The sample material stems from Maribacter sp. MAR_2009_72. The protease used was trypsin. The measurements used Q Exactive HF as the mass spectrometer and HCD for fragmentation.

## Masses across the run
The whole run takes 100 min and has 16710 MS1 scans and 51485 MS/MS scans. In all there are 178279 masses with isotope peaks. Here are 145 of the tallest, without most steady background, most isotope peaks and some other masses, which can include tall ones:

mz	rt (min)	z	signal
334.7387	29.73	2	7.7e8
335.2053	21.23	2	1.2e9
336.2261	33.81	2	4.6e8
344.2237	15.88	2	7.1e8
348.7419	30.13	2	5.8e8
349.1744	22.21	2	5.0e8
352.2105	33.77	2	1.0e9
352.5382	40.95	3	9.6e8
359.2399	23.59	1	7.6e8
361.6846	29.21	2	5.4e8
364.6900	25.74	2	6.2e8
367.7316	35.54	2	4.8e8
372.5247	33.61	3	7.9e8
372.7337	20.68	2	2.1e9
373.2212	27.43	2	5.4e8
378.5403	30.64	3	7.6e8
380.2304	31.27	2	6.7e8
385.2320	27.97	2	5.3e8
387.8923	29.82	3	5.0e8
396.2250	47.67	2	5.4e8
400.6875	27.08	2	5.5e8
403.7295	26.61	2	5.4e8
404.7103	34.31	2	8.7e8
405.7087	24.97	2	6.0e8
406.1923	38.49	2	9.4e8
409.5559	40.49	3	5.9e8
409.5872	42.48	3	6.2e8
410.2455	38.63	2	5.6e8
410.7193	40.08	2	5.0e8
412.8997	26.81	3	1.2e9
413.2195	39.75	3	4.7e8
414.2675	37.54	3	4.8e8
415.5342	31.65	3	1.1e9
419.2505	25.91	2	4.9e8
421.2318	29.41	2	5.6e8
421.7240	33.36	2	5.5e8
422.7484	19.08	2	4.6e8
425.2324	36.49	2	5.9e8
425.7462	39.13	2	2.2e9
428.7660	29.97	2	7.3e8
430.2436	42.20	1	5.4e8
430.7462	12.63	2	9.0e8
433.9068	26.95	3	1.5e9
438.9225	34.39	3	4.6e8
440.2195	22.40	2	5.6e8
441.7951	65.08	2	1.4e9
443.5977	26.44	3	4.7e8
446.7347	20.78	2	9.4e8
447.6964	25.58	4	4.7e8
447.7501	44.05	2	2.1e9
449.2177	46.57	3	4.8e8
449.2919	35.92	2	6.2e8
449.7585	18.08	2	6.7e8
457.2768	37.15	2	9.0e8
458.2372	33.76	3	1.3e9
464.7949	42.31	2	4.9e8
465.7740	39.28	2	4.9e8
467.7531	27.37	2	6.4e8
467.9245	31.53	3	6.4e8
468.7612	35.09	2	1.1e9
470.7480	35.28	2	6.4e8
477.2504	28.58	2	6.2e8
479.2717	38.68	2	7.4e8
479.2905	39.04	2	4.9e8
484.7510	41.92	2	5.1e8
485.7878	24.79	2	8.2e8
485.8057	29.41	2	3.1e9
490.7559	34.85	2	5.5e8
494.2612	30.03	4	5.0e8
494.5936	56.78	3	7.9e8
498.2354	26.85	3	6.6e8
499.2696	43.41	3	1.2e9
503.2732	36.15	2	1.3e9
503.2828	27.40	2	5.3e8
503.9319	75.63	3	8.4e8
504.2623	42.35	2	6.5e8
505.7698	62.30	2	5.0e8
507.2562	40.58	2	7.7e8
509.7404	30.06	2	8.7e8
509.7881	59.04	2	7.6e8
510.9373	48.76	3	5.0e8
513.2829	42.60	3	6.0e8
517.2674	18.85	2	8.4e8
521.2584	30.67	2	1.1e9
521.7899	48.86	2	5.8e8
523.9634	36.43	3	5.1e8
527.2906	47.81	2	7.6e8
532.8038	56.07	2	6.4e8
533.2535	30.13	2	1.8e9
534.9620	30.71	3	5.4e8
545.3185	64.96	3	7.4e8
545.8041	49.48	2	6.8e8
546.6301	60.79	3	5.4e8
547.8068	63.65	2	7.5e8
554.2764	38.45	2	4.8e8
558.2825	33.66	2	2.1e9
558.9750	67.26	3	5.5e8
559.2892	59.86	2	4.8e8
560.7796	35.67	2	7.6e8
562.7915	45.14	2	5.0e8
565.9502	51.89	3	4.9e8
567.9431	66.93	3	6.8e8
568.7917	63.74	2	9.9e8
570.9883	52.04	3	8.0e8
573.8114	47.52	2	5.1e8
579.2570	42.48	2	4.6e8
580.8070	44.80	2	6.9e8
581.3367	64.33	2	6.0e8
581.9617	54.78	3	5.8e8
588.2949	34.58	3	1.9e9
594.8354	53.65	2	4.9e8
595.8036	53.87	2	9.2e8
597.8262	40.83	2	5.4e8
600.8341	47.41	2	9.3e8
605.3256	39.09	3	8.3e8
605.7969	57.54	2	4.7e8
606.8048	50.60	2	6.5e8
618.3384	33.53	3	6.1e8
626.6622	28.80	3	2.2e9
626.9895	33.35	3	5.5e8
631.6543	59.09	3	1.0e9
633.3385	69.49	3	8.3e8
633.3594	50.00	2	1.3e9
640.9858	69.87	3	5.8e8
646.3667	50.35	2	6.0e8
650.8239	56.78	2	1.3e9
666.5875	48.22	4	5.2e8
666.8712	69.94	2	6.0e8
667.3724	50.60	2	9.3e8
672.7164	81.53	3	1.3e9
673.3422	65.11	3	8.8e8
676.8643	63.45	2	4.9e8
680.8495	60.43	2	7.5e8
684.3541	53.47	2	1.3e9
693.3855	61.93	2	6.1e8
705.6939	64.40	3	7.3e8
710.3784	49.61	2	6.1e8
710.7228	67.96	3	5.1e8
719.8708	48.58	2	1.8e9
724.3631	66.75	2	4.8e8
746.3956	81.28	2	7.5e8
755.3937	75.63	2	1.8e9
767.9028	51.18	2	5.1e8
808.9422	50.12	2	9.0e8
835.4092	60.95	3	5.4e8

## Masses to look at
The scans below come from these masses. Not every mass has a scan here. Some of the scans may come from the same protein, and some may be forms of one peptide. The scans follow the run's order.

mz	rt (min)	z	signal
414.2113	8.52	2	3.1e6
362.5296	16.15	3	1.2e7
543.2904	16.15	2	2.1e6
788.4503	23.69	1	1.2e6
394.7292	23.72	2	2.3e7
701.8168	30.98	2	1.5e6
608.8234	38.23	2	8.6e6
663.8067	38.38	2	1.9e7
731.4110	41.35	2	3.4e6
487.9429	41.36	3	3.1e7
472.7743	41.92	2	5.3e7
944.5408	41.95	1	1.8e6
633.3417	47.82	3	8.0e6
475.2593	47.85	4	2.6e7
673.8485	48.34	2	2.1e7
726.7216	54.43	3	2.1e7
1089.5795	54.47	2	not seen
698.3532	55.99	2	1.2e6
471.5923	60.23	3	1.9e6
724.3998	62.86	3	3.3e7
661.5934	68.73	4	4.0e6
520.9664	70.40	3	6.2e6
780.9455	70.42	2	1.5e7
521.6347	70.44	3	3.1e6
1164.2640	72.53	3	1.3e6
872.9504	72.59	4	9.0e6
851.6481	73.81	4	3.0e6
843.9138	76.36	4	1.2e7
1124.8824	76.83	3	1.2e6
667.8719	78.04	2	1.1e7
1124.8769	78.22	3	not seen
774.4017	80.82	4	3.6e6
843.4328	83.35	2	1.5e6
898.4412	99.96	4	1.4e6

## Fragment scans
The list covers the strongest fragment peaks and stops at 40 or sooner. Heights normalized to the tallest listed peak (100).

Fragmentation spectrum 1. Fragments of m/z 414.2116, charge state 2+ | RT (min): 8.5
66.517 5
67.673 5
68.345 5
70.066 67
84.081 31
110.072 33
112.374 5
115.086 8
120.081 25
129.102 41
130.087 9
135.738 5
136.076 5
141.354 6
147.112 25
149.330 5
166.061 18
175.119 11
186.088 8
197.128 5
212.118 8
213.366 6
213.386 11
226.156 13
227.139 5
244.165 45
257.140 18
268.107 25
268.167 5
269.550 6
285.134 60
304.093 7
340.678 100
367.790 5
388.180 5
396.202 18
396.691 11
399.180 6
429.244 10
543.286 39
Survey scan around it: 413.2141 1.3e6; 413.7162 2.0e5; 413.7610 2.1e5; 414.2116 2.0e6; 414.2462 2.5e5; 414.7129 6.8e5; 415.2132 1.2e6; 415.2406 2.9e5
Candidate: FHNANPK (98%)
Identified fragments: 70.066 -> P immonium, 84.081 -> K-NH3 immonium, 110.072 -> H immonium, 120.081 -> F immonium, 129.102 -> y1-H2O, 130.087 -> y1-NH3, 147.112 -> y1, 186.088 -> internal NA, 226.156 -> y2-H2O, 227.139 -> y2-NH3, 244.165 -> y2, 257.140 -> a2, 285.134 -> b2, 340.678 -> y6++, 399.180 -> b3, 429.244 -> y4, 543.286 -> y5

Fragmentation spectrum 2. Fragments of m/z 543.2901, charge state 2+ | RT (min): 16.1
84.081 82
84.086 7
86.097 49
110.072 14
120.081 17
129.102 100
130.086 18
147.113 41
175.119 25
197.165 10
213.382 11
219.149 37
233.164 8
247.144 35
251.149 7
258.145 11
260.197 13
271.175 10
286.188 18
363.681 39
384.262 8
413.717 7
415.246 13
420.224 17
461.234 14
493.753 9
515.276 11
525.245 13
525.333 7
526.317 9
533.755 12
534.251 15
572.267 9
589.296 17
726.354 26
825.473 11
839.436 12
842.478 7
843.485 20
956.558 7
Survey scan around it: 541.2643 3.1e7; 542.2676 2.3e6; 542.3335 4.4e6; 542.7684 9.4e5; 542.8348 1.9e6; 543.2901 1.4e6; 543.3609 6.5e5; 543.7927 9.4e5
Candidate: VFIHQANEK (98%)
Identified fragments: 84.081 -> K-NH3 immonium, 86.097 -> L/I immonium, 110.072 -> H immonium, 120.081 -> F immonium, 129.102 -> y1-H2O, 130.086 -> y1-NH3, 147.113 -> y1, 219.149 -> a2, 247.144 -> b2, 251.149 -> internal IH, 258.145 -> y2-H2O, 363.681 -> y6++, 420.224 -> y7++, 461.234 -> y4, 493.753 -> y8++, 572.267 -> y5-NH3, 589.296 -> y5, 726.354 -> y6, 839.436 -> y7

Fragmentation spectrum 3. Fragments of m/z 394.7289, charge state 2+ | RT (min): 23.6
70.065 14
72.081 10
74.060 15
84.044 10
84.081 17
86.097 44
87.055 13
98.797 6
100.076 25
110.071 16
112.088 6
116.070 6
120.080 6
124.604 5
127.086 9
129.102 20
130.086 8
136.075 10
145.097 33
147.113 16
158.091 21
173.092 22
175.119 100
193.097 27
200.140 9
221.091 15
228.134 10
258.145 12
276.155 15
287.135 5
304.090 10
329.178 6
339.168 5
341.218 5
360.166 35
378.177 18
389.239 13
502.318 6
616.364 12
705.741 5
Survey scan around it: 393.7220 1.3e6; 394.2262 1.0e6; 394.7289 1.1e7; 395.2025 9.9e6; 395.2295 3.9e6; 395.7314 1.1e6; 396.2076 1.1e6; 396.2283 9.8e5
Candidate: ATNLLEK (99%)
Identified fragments: 74.060 -> T immonium, 84.044 -> E-H2O immonium, 84.081 -> K-NH3 immonium, 86.097 -> L/I immonium, 87.055 -> N immonium, 129.102 -> y1-H2O, 130.086 -> y1-NH3, 145.097 -> a2, 147.113 -> y1, 173.092 -> b2, 258.145 -> y2-H2O, 276.155 -> y2, 287.135 -> b3, 329.178 -> internal TNL, 341.218 -> internal NLL, 389.239 -> y3, 502.318 -> y4, 616.364 -> y5

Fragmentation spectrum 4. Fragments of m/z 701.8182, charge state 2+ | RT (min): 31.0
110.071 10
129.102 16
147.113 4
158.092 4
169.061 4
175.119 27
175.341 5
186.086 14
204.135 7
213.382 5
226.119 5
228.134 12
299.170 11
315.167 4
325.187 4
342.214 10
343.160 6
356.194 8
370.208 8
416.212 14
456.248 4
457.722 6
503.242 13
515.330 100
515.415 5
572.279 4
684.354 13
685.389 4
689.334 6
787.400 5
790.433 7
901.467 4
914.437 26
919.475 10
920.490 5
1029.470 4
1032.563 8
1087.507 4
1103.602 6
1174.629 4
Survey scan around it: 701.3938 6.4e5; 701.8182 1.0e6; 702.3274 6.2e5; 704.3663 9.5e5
Candidate: ANSTDPQWSPDGK (99%)
Identified fragments: 129.102 -> y1-H2O, 147.113 -> y1, 158.092 -> a2, 169.061 -> b2-NH3, 186.086 -> b2, 204.135 -> y2, 416.212 -> y4, 457.722 -> y8++, 503.242 -> y5, 689.334 -> y6, 914.437 -> y8, 1029.470 -> y9
Likely interfering peptide: LNAAIEGTDLEKK, 2+, precursor 701.38. Ions: 228.134 -> b2, 299.170 -> b3, 370.208 -> b4, 790.433 -> y7, 919.475 -> y8, 1032.563 -> y9, 1103.602 -> y10, 1174.629 -> y11

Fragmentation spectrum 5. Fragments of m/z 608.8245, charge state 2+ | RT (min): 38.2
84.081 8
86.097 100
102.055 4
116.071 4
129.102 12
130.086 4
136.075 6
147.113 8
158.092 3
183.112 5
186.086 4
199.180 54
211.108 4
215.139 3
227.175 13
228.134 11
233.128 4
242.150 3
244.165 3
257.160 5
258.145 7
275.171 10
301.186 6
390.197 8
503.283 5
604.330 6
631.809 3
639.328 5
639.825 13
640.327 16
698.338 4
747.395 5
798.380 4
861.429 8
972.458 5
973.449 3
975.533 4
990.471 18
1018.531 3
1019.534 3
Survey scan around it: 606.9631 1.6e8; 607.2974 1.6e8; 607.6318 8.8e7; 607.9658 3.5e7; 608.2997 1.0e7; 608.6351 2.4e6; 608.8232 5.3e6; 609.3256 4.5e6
Candidate: LIENE[Methyl]TLDQK (90%)
Identified fragments: 84.081 -> K-NH3 immonium, 86.097 -> L/I immonium, 102.055 -> E immonium, 129.102 -> y1-H2O, 130.086 -> y1-NH3, 147.113 -> y1, 199.180 -> a2, 215.139 -> internal TL, 227.175 -> b2, 257.160 -> y2-H2O, 258.145 -> y2-NH3, 275.171 -> y2, 390.197 -> y3, 503.283 -> y4, 604.330 -> y5, 747.395 -> y6, 861.429 -> y7, 972.458 -> y8-H2O, 973.449 -> y8-NH3, 990.471 -> y8

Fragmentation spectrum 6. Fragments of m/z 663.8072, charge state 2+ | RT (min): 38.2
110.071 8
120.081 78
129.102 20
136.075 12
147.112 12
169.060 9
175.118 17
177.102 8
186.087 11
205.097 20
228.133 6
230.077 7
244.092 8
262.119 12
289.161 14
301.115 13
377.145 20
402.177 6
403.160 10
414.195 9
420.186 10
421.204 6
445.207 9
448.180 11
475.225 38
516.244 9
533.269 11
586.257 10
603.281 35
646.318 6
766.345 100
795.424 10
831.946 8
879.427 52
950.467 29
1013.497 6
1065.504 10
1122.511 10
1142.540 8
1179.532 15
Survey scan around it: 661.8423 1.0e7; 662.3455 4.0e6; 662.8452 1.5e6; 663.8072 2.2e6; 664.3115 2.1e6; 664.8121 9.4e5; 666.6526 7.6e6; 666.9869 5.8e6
Candidate: FGGDALYQGENR (99%)
Identified fragments: 120.081 -> F immonium, 136.075 -> Y immonium, 175.118 -> y1, 177.102 -> a2, 186.087 -> internal QG, 205.097 -> b2, 230.077 -> internal GGD, 244.092 -> internal EN, 262.119 -> b3, 289.161 -> y2, 301.115 -> internal GEN, 377.145 -> b4, 420.186 -> a5, 448.180 -> b5, 475.225 -> y4, 586.257 -> y5-NH3, 603.281 -> y5, 766.345 -> y6, 879.427 -> y7, 950.467 -> y8, 1065.504 -> y9, 1122.511 -> y10, 1179.532 -> y11

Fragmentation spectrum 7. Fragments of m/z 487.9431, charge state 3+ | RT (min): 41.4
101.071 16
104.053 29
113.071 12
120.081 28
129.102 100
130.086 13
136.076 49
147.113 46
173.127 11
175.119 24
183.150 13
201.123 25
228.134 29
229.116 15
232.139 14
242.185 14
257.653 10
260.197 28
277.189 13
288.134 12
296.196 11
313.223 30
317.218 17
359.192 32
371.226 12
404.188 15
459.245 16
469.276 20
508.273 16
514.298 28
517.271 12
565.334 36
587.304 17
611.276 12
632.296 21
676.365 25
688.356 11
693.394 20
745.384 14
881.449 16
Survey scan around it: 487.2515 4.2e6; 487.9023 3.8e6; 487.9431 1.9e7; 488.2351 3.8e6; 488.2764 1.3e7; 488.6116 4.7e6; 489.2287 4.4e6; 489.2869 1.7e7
Candidate: IKEPIGMQGTFIK (99%)
Identified fragments: 101.071 -> Q immonium, 104.053 -> M immonium, 120.081 -> F immonium, 129.102 -> y1-H2O, 130.086 -> y1-NH3, 147.113 -> y1, 242.185 -> b2, 260.197 -> y2, 371.226 -> b3, 565.334 -> y5, 676.365 -> y6-NH3, 693.394 -> y6, 881.449 -> y8

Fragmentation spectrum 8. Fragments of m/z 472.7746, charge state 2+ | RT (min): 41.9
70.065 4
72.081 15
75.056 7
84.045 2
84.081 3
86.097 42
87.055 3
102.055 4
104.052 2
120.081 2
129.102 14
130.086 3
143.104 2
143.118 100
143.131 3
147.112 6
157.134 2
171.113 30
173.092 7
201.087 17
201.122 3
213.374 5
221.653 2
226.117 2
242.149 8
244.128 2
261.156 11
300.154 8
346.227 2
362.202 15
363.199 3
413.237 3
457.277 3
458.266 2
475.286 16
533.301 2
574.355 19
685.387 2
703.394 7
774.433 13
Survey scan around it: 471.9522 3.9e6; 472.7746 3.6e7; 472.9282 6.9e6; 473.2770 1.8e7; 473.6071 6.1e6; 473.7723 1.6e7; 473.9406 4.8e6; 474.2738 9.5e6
Candidate: GIAEVLTNK (99%)
Identified fragments: 72.081 -> V immonium, 84.045 -> E-H2O immonium, 84.081 -> K-NH3 immonium, 86.097 -> L/I immonium, 87.055 -> N immonium, 102.055 -> E immonium, 129.102 -> y1-H2O, 130.086 -> y1-NH3, 143.118 -> a2, 147.112 -> y1, 171.113 -> b2, 173.092 -> internal AE-CO, 201.087 -> internal AE, 242.149 -> b3, 244.128 -> y2-NH3, 261.156 -> y2, 300.154 -> internal AEV, 362.202 -> y3, 413.237 -> internal IAEV, 457.277 -> y4-H2O, 475.286 -> y4, 574.355 -> y5, 685.387 -> y6-H2O, 703.394 -> y6, 774.433 -> y7

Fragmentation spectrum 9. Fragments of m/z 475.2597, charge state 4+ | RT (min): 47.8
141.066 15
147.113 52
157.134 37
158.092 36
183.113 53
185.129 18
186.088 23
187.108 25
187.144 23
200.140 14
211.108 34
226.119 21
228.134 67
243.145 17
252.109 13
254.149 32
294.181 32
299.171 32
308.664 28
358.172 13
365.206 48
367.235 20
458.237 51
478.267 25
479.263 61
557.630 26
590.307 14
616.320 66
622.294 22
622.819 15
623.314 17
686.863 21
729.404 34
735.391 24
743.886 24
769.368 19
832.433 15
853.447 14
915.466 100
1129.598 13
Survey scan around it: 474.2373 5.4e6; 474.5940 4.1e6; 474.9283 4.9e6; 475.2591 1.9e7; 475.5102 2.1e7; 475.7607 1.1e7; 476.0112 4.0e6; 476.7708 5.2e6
Candidate: LNALNKDTIGELHNAFK (99%)
Identified fragments: 147.113 -> y1, 157.134 -> internal AL-CO, 158.092 -> internal NA-CO, 183.113 -> y3++, 185.129 -> internal AL, 186.088 -> internal NA, 200.140 -> a2, 211.108 -> b2-NH3, 228.134 -> b2, 243.145 -> internal NK, 252.109 -> internal HN, 294.181 -> y2, 299.171 -> b3, 308.664 -> y5++, 358.172 -> internal NKD, 365.206 -> y6++, 458.237 -> y8++, 479.263 -> y4, 557.630 -> y15+++, 616.320 -> y5, 622.819 -> y11++, 686.863 -> y12++, 729.404 -> y6, 743.886 -> y13++, 853.447 -> b8-NH3, 915.466 -> y8, 1129.598 -> y10

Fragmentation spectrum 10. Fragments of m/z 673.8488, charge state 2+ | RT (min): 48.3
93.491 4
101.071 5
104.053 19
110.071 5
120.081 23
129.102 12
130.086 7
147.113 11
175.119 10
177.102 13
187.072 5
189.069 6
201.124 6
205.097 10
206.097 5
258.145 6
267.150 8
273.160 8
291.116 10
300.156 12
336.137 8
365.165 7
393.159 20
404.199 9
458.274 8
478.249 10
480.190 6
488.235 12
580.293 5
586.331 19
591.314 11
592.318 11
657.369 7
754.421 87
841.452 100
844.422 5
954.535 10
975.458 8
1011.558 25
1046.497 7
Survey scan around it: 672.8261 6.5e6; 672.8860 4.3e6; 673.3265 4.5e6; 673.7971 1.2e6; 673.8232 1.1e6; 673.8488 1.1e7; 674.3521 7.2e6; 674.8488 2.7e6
Candidate: GFMGISPAPVNTR (99%)
Identified fragments: 104.053 -> M immonium, 120.081 -> F immonium, 175.119 -> y1, 177.102 -> a2, 189.069 -> internal MG, 201.124 -> internal IS, 205.097 -> b2, 258.145 -> internal GIS, 336.137 -> b3, 365.165 -> a4, 393.159 -> b4, 488.235 -> b5-H2O, 586.331 -> y5, 657.369 -> y6, 754.421 -> y7, 841.452 -> y8, 954.535 -> y9, 1011.558 -> y10

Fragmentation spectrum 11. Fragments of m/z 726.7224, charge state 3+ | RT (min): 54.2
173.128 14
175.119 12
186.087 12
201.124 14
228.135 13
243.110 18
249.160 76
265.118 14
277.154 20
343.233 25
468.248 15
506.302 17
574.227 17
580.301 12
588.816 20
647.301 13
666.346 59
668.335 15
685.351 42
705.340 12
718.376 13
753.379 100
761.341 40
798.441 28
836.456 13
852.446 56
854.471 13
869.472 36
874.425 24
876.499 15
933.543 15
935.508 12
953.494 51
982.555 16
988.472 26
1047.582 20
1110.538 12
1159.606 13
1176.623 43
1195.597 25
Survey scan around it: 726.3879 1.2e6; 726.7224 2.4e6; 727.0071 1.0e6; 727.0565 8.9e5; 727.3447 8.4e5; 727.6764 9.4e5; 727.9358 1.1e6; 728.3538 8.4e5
Candidate: DKDINVIALGGQTVSPTSYAK isolated at M+1 (90%)
Identified fragments: 186.087 -> internal GQ, 201.124 -> y2-NH3, 228.135 -> internal IN, 243.110 -> internal GGQ, 468.248 -> y4, 666.346 -> y6, 685.351 -> b6, 753.379 -> y7, 798.441 -> b7, 852.446 -> y8, 869.472 -> b8, 953.494 -> y9, 982.555 -> b9, 1195.597 -> y12

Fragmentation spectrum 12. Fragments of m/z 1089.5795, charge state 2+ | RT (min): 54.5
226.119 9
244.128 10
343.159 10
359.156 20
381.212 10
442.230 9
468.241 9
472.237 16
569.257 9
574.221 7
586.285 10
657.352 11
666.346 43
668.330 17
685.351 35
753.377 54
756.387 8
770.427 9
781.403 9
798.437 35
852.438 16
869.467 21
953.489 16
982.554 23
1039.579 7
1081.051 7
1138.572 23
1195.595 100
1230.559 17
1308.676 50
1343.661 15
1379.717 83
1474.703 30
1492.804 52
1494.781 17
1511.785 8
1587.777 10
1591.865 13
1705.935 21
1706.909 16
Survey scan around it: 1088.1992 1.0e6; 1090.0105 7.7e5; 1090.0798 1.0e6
Candidate: DKDINVIALGGQTVSPTSYAK isolated at M+1 (99%)
Identified fragments: 226.119 -> b2-H2O, 244.128 -> b2, 343.159 -> internal DIN, 359.156 -> b3, 381.212 -> y3, 442.230 -> internal DINV, 468.241 -> y4, 472.237 -> b4, 569.257 -> b5-NH3, 586.285 -> b5, 657.352 -> a6, 666.346 -> y6, 668.330 -> b6-NH3, 685.351 -> b6, 753.377 -> y7, 781.403 -> b7-NH3, 798.437 -> b7, 852.438 -> y8, 869.467 -> b8, 953.489 -> y9, 982.554 -> b9, 1039.579 -> b10, 1138.572 -> y11, 1195.595 -> y12, 1308.676 -> y13, 1379.717 -> y14, 1492.804 -> y15, 1494.781 -> b15-NH3, 1511.785 -> b15, 1591.865 -> y16

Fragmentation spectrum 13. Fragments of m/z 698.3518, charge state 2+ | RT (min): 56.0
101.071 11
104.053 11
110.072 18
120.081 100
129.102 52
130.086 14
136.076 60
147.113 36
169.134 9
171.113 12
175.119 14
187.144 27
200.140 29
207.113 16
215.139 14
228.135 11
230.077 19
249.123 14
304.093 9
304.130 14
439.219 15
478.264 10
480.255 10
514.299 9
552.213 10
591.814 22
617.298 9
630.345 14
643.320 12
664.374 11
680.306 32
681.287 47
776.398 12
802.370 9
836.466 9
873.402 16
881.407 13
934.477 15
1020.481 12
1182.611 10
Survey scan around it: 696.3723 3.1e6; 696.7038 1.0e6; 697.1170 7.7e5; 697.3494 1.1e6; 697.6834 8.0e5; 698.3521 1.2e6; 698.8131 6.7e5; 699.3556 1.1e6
Candidate: SFSINAGVVMNEK (60%)
Identified fragments: 104.053 -> M immonium, 120.081 -> F immonium, 129.102 -> y1-H2O, 130.086 -> y1-NH3, 147.113 -> y1, 207.113 -> a2, 228.135 -> internal AGV, 304.130 -> b3-H2O, 776.398 -> b8

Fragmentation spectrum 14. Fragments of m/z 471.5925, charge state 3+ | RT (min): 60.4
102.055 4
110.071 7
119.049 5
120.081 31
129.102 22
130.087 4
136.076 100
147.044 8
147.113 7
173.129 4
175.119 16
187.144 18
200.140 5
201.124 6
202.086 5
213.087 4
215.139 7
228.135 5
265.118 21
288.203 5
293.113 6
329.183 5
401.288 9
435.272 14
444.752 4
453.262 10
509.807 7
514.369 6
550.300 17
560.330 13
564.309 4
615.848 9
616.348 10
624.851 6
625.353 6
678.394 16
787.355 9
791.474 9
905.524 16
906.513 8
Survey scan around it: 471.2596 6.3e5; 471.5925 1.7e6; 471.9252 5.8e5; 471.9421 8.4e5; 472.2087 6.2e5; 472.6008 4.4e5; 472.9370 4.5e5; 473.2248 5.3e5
Candidate: YETLNLKDFIR isolated at M+1 (99%)
Identified fragments: 102.055 -> E immonium, 120.081 -> F immonium, 136.076 -> Y immonium, 175.119 -> y1, 187.144 -> internal TL-CO, 200.140 -> internal LN-CO, 215.139 -> internal TL, 228.135 -> internal LN, 265.118 -> a2, 288.203 -> y2, 293.113 -> b2, 329.183 -> internal TLN, 435.272 -> y3, 444.752 -> y7-NH3++, 453.262 -> y7++, 509.807 -> y8++, 550.300 -> y4, 560.330 -> y9++, 615.848 -> y10-H2O++, 616.348 -> y10-H2O++ M+1, 624.851 -> y10++, 625.353 -> y10++ M+1, 678.394 -> y5, 791.474 -> y6, 905.524 -> y7

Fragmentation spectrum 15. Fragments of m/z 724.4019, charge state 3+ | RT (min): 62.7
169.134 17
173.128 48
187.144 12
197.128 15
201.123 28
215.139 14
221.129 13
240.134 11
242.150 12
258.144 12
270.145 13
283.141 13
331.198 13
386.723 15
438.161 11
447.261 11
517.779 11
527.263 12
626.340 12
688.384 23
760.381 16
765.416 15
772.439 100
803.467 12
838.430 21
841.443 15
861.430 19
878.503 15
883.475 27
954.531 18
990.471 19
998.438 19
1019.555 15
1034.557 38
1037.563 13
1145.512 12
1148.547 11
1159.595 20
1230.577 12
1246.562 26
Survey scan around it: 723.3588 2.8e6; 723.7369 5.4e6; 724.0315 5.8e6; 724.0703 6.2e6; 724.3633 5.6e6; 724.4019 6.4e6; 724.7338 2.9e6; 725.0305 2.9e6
Candidate: EKALGQDVLTTLQPGQLMVK isolated at M+2 (55%); alternatively EKALGQDVLTTLQ[Deamidated]PGQLMVK isolated at M+1 (5%); alternatively KPITYSIFSVPVASTFTPSK isolated at M+1 (5%)
Identified fragments (top candidate): 240.134 -> b2-H2O, 242.150 -> internal ALG, 258.144 -> b2, 283.141 -> internal QPG, 386.723 -> y7++, 527.263 -> internal PGQLM, 772.439 -> y7, 841.443 -> b8, 883.475 -> y8-NH3, 954.531 -> b9, 1037.563 -> b10-H2O

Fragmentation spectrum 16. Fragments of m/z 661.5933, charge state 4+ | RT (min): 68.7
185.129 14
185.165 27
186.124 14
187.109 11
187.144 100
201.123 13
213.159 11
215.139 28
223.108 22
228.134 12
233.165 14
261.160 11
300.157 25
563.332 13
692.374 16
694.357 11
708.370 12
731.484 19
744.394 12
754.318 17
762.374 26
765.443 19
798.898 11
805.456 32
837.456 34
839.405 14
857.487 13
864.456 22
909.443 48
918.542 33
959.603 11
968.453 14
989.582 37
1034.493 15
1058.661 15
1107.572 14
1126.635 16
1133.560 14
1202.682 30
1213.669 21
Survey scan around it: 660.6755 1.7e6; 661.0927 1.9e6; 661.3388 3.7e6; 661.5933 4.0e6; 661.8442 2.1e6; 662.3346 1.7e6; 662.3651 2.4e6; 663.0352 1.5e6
Candidate: no reliable match

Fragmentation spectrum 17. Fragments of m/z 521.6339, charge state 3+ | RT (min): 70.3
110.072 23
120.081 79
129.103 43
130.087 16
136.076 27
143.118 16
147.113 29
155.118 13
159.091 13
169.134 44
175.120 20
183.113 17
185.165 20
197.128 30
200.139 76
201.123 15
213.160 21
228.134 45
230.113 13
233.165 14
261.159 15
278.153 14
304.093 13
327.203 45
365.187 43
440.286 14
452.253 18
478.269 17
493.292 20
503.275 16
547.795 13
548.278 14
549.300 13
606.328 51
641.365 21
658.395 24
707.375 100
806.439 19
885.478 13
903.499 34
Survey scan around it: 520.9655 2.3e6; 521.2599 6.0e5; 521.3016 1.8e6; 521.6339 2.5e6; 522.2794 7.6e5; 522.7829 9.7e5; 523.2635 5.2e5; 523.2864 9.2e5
Candidate: NLVLFAPVTGAISMK isolated at M+2 (99%)
Identified fragments: 120.081 -> F immonium, 129.103 -> y1-H2O, 130.087 -> y1-NH3, 147.113 -> y1, 169.134 -> internal PV-CO, 183.113 -> internal VT-H2O, 185.165 -> internal LV-CO, 197.128 -> internal PV, 200.139 -> a2, 201.123 -> internal VT, 213.160 -> internal LV, 228.134 -> b2, 230.113 -> internal TGA, 233.165 -> internal LF-CO, 261.159 -> internal LF, 278.153 -> y2, 327.203 -> b3, 365.187 -> y3, 440.286 -> b4, 452.253 -> y9++, 478.269 -> y4, 549.300 -> y5, 606.328 -> y6, 641.365 -> b6-NH3, 658.395 -> b6, 707.375 -> y7, 806.439 -> y8, 885.478 -> y9-H2O, 903.499 -> y9

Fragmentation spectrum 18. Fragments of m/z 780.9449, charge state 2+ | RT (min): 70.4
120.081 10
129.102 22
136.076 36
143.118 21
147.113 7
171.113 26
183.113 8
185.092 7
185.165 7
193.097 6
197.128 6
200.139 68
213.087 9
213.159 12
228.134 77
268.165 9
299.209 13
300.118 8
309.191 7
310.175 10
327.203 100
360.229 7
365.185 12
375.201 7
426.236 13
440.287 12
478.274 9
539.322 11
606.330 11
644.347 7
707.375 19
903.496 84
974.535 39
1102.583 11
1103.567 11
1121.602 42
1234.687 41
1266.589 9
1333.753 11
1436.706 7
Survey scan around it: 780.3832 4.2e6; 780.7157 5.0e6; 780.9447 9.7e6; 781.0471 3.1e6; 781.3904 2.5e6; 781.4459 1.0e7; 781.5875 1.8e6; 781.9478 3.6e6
Candidate: NLVLFAPVTGAISMK (99%)
Identified fragments: 120.081 -> F immonium, 129.102 -> y1-H2O, 147.113 -> y1, 185.165 -> internal LV-CO, 197.128 -> internal PV, 200.139 -> a2, 213.159 -> internal LV, 228.134 -> b2, 268.165 -> internal APV, 299.209 -> a3, 309.191 -> b3-H2O, 310.175 -> b3-NH3, 327.203 -> b3, 360.229 -> internal VLF, 365.185 -> y3, 426.236 -> internal PVTGA, 440.287 -> b4, 478.274 -> y4, 539.322 -> internal PVTGAI, 606.330 -> y6, 707.375 -> y7, 903.496 -> y9, 974.535 -> y10, 1121.602 -> y11, 1234.687 -> y12, 1333.753 -> y13

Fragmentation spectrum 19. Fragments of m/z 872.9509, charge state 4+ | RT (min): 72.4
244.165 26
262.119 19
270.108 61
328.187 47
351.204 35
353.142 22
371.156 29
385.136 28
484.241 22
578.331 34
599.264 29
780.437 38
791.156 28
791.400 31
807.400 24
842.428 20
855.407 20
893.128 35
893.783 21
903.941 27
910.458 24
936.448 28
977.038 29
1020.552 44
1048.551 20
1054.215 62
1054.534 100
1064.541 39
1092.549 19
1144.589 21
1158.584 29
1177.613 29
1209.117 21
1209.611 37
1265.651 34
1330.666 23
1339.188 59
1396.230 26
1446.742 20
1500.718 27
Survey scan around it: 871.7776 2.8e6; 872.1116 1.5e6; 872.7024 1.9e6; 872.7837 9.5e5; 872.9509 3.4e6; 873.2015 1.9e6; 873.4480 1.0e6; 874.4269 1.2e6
Candidate: IVDPGDTIFLENQLIHKDDFIKENDNIFGK isolated at M+1 (90%)
Identified fragments: 270.108 -> internal DPG, 328.187 -> b3, 351.204 -> y3, 371.156 -> internal PGDT, 385.136 -> internal DPGD, 484.241 -> internal PGDTI, 578.331 -> y5, 807.400 -> y7, 893.128 -> y22+++, 910.458 -> y15++, 936.448 -> y8, 1054.215 -> y27+++, 1064.541 -> y9, 1092.549 -> y28+++, 1144.589 -> y19++, 1209.117 -> y20++, 1209.611 -> y20++ M+1, 1265.651 -> y21++, 1330.666 -> y22-NH3++, 1339.188 -> y22++, 1446.742 -> b25-H2O++

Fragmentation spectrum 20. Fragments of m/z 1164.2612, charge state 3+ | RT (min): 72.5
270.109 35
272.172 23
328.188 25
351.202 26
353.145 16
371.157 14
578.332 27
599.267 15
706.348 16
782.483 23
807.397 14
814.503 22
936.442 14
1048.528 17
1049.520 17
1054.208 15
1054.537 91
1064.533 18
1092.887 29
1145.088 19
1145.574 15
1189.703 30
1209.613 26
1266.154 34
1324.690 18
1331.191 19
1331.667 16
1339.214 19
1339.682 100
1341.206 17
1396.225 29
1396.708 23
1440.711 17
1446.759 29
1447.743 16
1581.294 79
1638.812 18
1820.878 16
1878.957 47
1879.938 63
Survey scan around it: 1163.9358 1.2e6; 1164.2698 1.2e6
Candidate: IVDPGDTIFLEN[Deamidated]QLIHKDDFIKENDNIFGK isolated at M+2 (70%); alternatively IVDPGDTIFLENQ[Deamidated]LIHKDDFIKENDNIFGK isolated at M+2 (15%)
Identified fragments (top candidate): 270.109 -> internal DPG, 328.188 -> b3, 351.202 -> y3, 371.157 -> internal PGDT, 578.332 -> y5, 807.397 -> y7, 936.442 -> y8, 1054.537 -> y27+++, 1064.533 -> y9, 1145.088 -> y19++, 1209.613 -> y20++, 1266.154 -> y21++, 1324.690 -> y11, 1339.682 -> y22++, 1396.225 -> y23++, 1446.759 -> y24++, 1581.294 -> y27++, 1638.812 -> y28++

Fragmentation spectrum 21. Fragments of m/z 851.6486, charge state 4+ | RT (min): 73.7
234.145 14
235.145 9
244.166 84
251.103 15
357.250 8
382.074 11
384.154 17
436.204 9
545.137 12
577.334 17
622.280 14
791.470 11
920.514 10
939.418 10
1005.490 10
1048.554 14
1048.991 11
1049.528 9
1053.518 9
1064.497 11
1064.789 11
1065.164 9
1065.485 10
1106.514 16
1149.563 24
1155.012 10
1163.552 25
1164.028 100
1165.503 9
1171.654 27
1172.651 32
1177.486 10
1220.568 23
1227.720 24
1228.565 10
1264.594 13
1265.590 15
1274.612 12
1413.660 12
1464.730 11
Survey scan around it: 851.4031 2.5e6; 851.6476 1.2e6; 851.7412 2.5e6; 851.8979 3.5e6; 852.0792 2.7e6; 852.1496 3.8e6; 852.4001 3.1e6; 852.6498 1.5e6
Candidate: no reliable match

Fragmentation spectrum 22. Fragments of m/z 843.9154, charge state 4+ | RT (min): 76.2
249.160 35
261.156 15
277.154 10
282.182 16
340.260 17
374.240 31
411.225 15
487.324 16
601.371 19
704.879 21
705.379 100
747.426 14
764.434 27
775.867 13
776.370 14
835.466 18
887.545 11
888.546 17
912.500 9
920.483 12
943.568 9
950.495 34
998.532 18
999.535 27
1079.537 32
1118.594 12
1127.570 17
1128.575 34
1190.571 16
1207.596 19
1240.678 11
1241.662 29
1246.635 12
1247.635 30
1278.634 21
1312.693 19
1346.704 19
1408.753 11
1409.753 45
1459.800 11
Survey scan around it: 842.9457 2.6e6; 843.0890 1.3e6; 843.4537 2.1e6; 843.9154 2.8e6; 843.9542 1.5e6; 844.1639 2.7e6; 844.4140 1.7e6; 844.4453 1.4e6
Candidate: TILSLTDKDYNDNGMADLLAQEDAYNLNIK isolated at M+1 (80%); alternatively TILSLTDKDYNDN[Deamidated]GMADLLAQEDAYNLNIK (5%)
A deamidated peptide is hard to tell from a heavier isotope of the unmodified one.
Identified fragments (top candidate): 374.240 -> y3, 487.324 -> y4, 601.371 -> y5, 764.434 -> y6, 775.867 -> b14++, 776.370 -> b14++ M+1, 835.466 -> y7, 950.495 -> y8, 1079.537 -> y9, 1190.571 -> y10-NH3, 1207.596 -> y10, 1246.635 -> b11-H2O, 1247.635 -> b11-H2O M+1, 1278.634 -> y11

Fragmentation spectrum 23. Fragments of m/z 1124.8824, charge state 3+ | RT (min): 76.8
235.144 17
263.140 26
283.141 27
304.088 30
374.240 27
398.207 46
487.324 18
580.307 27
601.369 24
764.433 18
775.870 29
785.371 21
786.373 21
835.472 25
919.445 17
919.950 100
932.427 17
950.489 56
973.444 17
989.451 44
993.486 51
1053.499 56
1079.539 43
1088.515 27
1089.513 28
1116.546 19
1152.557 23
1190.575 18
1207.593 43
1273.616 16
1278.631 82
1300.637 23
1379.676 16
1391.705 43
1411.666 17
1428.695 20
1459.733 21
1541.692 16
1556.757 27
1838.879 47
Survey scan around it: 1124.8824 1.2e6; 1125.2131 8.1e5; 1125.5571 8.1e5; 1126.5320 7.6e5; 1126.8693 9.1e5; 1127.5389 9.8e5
Candidate: TILSLTDKDYNDNGMADLLAQEDAYNLNIK isolated at M+1 (85%)
Identified fragments: 374.240 -> y3, 487.324 -> y4, 601.369 -> y5, 764.433 -> y6, 775.870 -> b14++, 835.472 -> y7, 950.489 -> y8, 1079.539 -> y9, 1190.575 -> y10-NH3, 1207.593 -> y10, 1278.631 -> y11, 1379.676 -> b12, 1391.705 -> y12

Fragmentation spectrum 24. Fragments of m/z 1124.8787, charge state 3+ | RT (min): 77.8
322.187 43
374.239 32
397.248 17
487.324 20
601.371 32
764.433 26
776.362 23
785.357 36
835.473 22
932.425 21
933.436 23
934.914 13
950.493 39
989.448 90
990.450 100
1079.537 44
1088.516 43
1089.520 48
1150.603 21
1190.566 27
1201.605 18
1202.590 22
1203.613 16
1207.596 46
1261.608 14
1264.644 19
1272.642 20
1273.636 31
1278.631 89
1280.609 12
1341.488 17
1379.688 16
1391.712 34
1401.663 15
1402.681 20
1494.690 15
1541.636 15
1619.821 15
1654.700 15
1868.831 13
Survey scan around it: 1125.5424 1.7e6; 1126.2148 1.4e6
Candidate: TILSLTDKDYNDN[Deamidated]GMADLLAQEDAYNLNIK (90%)
Identified fragments: 374.239 -> y3, 397.248 -> b4-H2O, 487.324 -> y4, 601.371 -> y5, 764.433 -> y6, 776.362 -> b14++, 835.473 -> y7, 934.914 -> b17++, 950.493 -> y8, 1079.537 -> y9, 1150.603 -> b10, 1190.566 -> y10-NH3, 1207.596 -> y10, 1261.608 -> y11-NH3, 1264.644 -> b11, 1278.631 -> y11, 1379.688 -> b12, 1391.712 -> y12, 1494.690 -> b13, 1619.821 -> y14, 1868.831 -> b17

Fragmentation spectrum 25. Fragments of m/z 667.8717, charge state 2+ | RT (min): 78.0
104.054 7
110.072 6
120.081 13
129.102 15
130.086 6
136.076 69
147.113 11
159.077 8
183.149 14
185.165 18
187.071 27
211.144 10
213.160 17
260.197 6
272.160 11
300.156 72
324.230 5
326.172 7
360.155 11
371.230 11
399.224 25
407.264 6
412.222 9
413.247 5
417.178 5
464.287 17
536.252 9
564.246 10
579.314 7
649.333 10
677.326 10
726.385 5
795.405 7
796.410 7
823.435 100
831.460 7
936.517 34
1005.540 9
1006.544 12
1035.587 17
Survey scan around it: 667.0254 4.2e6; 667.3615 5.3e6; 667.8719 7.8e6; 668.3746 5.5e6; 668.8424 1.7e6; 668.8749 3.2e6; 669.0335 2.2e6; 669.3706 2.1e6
Candidate: GEIVLPFDGFLK (99%)
Identified fragments: 120.081 -> F immonium, 129.102 -> y1-H2O, 130.086 -> y1-NH3, 147.113 -> y1, 159.077 -> a2, 183.149 -> internal LP-CO, 185.165 -> internal IV-CO, 187.071 -> b2, 211.144 -> internal LP, 213.160 -> internal IV, 260.197 -> y2, 272.160 -> a3, 300.156 -> b3, 360.155 -> internal PFD, 371.230 -> a4, 399.224 -> b4, 407.264 -> y3, 412.222 -> y7++, 417.178 -> internal PFDG, 464.287 -> y4, 564.246 -> internal PFDGF, 579.314 -> y5, 677.326 -> internal PFDGFL, 726.385 -> y6, 823.435 -> y7, 936.517 -> y8, 1035.587 -> y9

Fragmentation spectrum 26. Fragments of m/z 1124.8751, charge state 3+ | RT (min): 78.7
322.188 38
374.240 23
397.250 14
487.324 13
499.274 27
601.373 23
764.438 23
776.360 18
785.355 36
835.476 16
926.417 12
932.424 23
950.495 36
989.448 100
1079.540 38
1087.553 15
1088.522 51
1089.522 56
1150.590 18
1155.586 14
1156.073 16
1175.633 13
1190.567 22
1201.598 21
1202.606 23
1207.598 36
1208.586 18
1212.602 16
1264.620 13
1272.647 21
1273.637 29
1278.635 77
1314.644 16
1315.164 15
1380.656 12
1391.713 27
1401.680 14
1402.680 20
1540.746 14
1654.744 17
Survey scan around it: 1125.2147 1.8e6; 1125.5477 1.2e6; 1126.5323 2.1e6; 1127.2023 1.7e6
The same precursor as scan 24. A modification may sit on another residue here, which would move the fragments between the two sites. The peaks in common include scan 24's y5, y6, y7, y8, y9, y10, y11 and y12.
Candidate: TILSLTDKDYN[Deamidated]DNGMADLLAQEDAYNLNIK (55%); alternatively TILSLTDKDYNDN[Deamidated]GMADLLAQEDAYNLNIK (15%)
Too few site-determining ions to place the modification firmly.
Identified fragments (top candidate): 374.240 -> y3, 487.324 -> y4, 601.373 -> y5, 764.438 -> y6, 776.360 -> b14++, 835.476 -> y7, 950.495 -> y8, 1079.540 -> y9, 1190.567 -> y10-NH3, 1207.598 -> y10, 1278.635 -> y11, 1380.656 -> b12, 1391.713 -> y12

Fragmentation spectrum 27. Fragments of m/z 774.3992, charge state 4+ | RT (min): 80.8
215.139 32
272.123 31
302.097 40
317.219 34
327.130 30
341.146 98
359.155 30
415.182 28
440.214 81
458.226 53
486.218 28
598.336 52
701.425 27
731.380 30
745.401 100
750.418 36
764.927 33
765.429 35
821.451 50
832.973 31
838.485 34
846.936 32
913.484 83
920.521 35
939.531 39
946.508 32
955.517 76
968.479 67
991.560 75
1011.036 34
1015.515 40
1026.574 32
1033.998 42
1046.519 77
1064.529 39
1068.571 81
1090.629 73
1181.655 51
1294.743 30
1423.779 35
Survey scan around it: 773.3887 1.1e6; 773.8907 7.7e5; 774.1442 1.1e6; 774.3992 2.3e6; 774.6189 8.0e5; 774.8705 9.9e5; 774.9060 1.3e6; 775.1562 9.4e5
Candidate: RNDVLFPALMNEIFRPDWFGGTQNVR isolated at M+2 (90%)
Identified fragments: 598.336 -> b5, 731.380 -> y7, 745.401 -> b6, 846.936 -> y14++, 913.484 -> b8, 968.479 -> y16++, 1026.574 -> b9, 1033.998 -> y17++, 1046.519 -> y9-H2O, 1064.529 -> y9

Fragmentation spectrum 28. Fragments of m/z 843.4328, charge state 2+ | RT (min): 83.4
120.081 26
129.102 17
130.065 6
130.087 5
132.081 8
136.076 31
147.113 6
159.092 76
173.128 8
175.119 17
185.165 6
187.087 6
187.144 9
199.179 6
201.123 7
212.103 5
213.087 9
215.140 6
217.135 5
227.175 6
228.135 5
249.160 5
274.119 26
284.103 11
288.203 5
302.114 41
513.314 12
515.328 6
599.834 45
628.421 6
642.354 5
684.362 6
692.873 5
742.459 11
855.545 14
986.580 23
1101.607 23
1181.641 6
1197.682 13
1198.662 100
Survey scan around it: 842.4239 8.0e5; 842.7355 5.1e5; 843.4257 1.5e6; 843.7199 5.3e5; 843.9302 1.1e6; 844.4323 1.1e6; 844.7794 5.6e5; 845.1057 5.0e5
Candidate: unassigned

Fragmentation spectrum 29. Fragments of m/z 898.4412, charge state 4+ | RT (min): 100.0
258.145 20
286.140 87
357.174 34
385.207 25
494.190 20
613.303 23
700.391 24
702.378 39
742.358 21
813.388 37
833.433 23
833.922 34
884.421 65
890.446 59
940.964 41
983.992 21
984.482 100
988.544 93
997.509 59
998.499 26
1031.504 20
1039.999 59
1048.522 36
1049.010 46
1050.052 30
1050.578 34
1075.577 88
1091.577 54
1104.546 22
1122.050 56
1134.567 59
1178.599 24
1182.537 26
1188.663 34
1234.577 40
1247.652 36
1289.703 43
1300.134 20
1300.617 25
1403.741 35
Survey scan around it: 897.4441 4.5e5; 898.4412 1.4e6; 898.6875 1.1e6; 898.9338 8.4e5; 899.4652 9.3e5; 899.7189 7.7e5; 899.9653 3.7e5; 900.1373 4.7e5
Candidate: GDIVDSQYIN[Deamidated]KLFQSTNFDGVIHLAAESHVDR isolated at M+1 (60%); alternatively GDIVDSQYINKLFQSTNFDGVIHLAAESHVDR isolated at M+2 (15%); alternatively GDIVDSQ[Deamidated]YINKLFQSTNFDGVIHLAAESHVDR isolated at M+1 (15%)
A deamidated peptide is hard to tell from a heavier isotope of the unmodified one.
Identified fragments (top candidate): 258.145 -> a3, 286.140 -> b3, 385.207 -> b4, 494.190 -> internal DSQY, 613.303 -> y5, 702.378 -> y13++, 742.358 -> y6, 813.388 -> y7, 833.433 -> y15++, 884.421 -> y8, 890.446 -> y16++, 940.964 -> y17++, 984.482 -> y18++, 997.509 -> y9, 1039.999 -> y19-NH3++, 1048.522 -> y19++, 1122.050 -> y20++, 1134.567 -> y10, 1178.599 -> y21++, 1234.577 -> b11, 1247.652 -> y11, 1300.134 -> y23++, 1403.741 -> y13

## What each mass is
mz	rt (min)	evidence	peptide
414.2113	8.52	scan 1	FHNANPK
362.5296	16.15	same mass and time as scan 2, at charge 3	VFIHQANEK
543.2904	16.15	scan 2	VFIHQANEK
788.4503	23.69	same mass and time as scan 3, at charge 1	ATNLLEK
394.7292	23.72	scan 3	ATNLLEK
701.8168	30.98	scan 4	ANSTDPQWSPDGK
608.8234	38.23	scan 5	LIENE[Methyl]TLDQK
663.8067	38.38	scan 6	FGGDALYQGENR
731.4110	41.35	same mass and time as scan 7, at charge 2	IKEPIGMQGTFIK
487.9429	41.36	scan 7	IKEPIGMQGTFIK
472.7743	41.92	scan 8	GIAEVLTNK
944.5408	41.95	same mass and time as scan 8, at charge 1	GIAEVLTNK
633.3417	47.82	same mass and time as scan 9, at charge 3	LNALNKDTIGELHNAFK
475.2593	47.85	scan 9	LNALNKDTIGELHNAFK
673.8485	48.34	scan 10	GFMGISPAPVNTR
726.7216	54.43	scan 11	DKDINVIALGGQTVSPTSYAK isolated at M+1
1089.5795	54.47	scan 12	DKDINVIALGGQTVSPTSYAK isolated at M+1
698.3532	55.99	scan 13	SFSINAGVVMNEK (uncertain)
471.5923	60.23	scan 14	YETLNLKDFIR isolated at M+1
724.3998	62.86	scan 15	EKALGQDVLTTLQPGQLMVK isolated at M+2 (uncertain)
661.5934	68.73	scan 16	unlabelled
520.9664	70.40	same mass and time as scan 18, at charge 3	NLVLFAPVTGAISMK
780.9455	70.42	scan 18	NLVLFAPVTGAISMK
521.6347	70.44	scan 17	NLVLFAPVTGAISMK isolated at M+2
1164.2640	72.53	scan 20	IVDPGDTIFLEN[Deamidated]QLIHKDDFIKENDNIFGK isolated at M+2 (uncertain)
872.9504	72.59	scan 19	IVDPGDTIFLENQLIHKDDFIKENDNIFGK isolated at M+1
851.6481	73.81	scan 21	unlabelled
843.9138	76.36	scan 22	TILSLTDKDYNDNGMADLLAQEDAYNLNIK isolated at M+1 (uncertain)
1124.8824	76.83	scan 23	TILSLTDKDYNDNGMADLLAQEDAYNLNIK isolated at M+1
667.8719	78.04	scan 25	GEIVLPFDGFLK
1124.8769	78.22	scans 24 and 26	TILSLTDKDYNDN[Deamidated]GMADLLAQEDAYNLNIK
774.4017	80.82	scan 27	RNDVLFPALMNEIFRPDWFGGTQNVR isolated at M+2
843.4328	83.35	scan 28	unlabelled
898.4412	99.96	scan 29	GDIVDSQYIN[Deamidated]KLFQSTNFDGVIHLAAESHVDR isolated at M+1 (uncertain)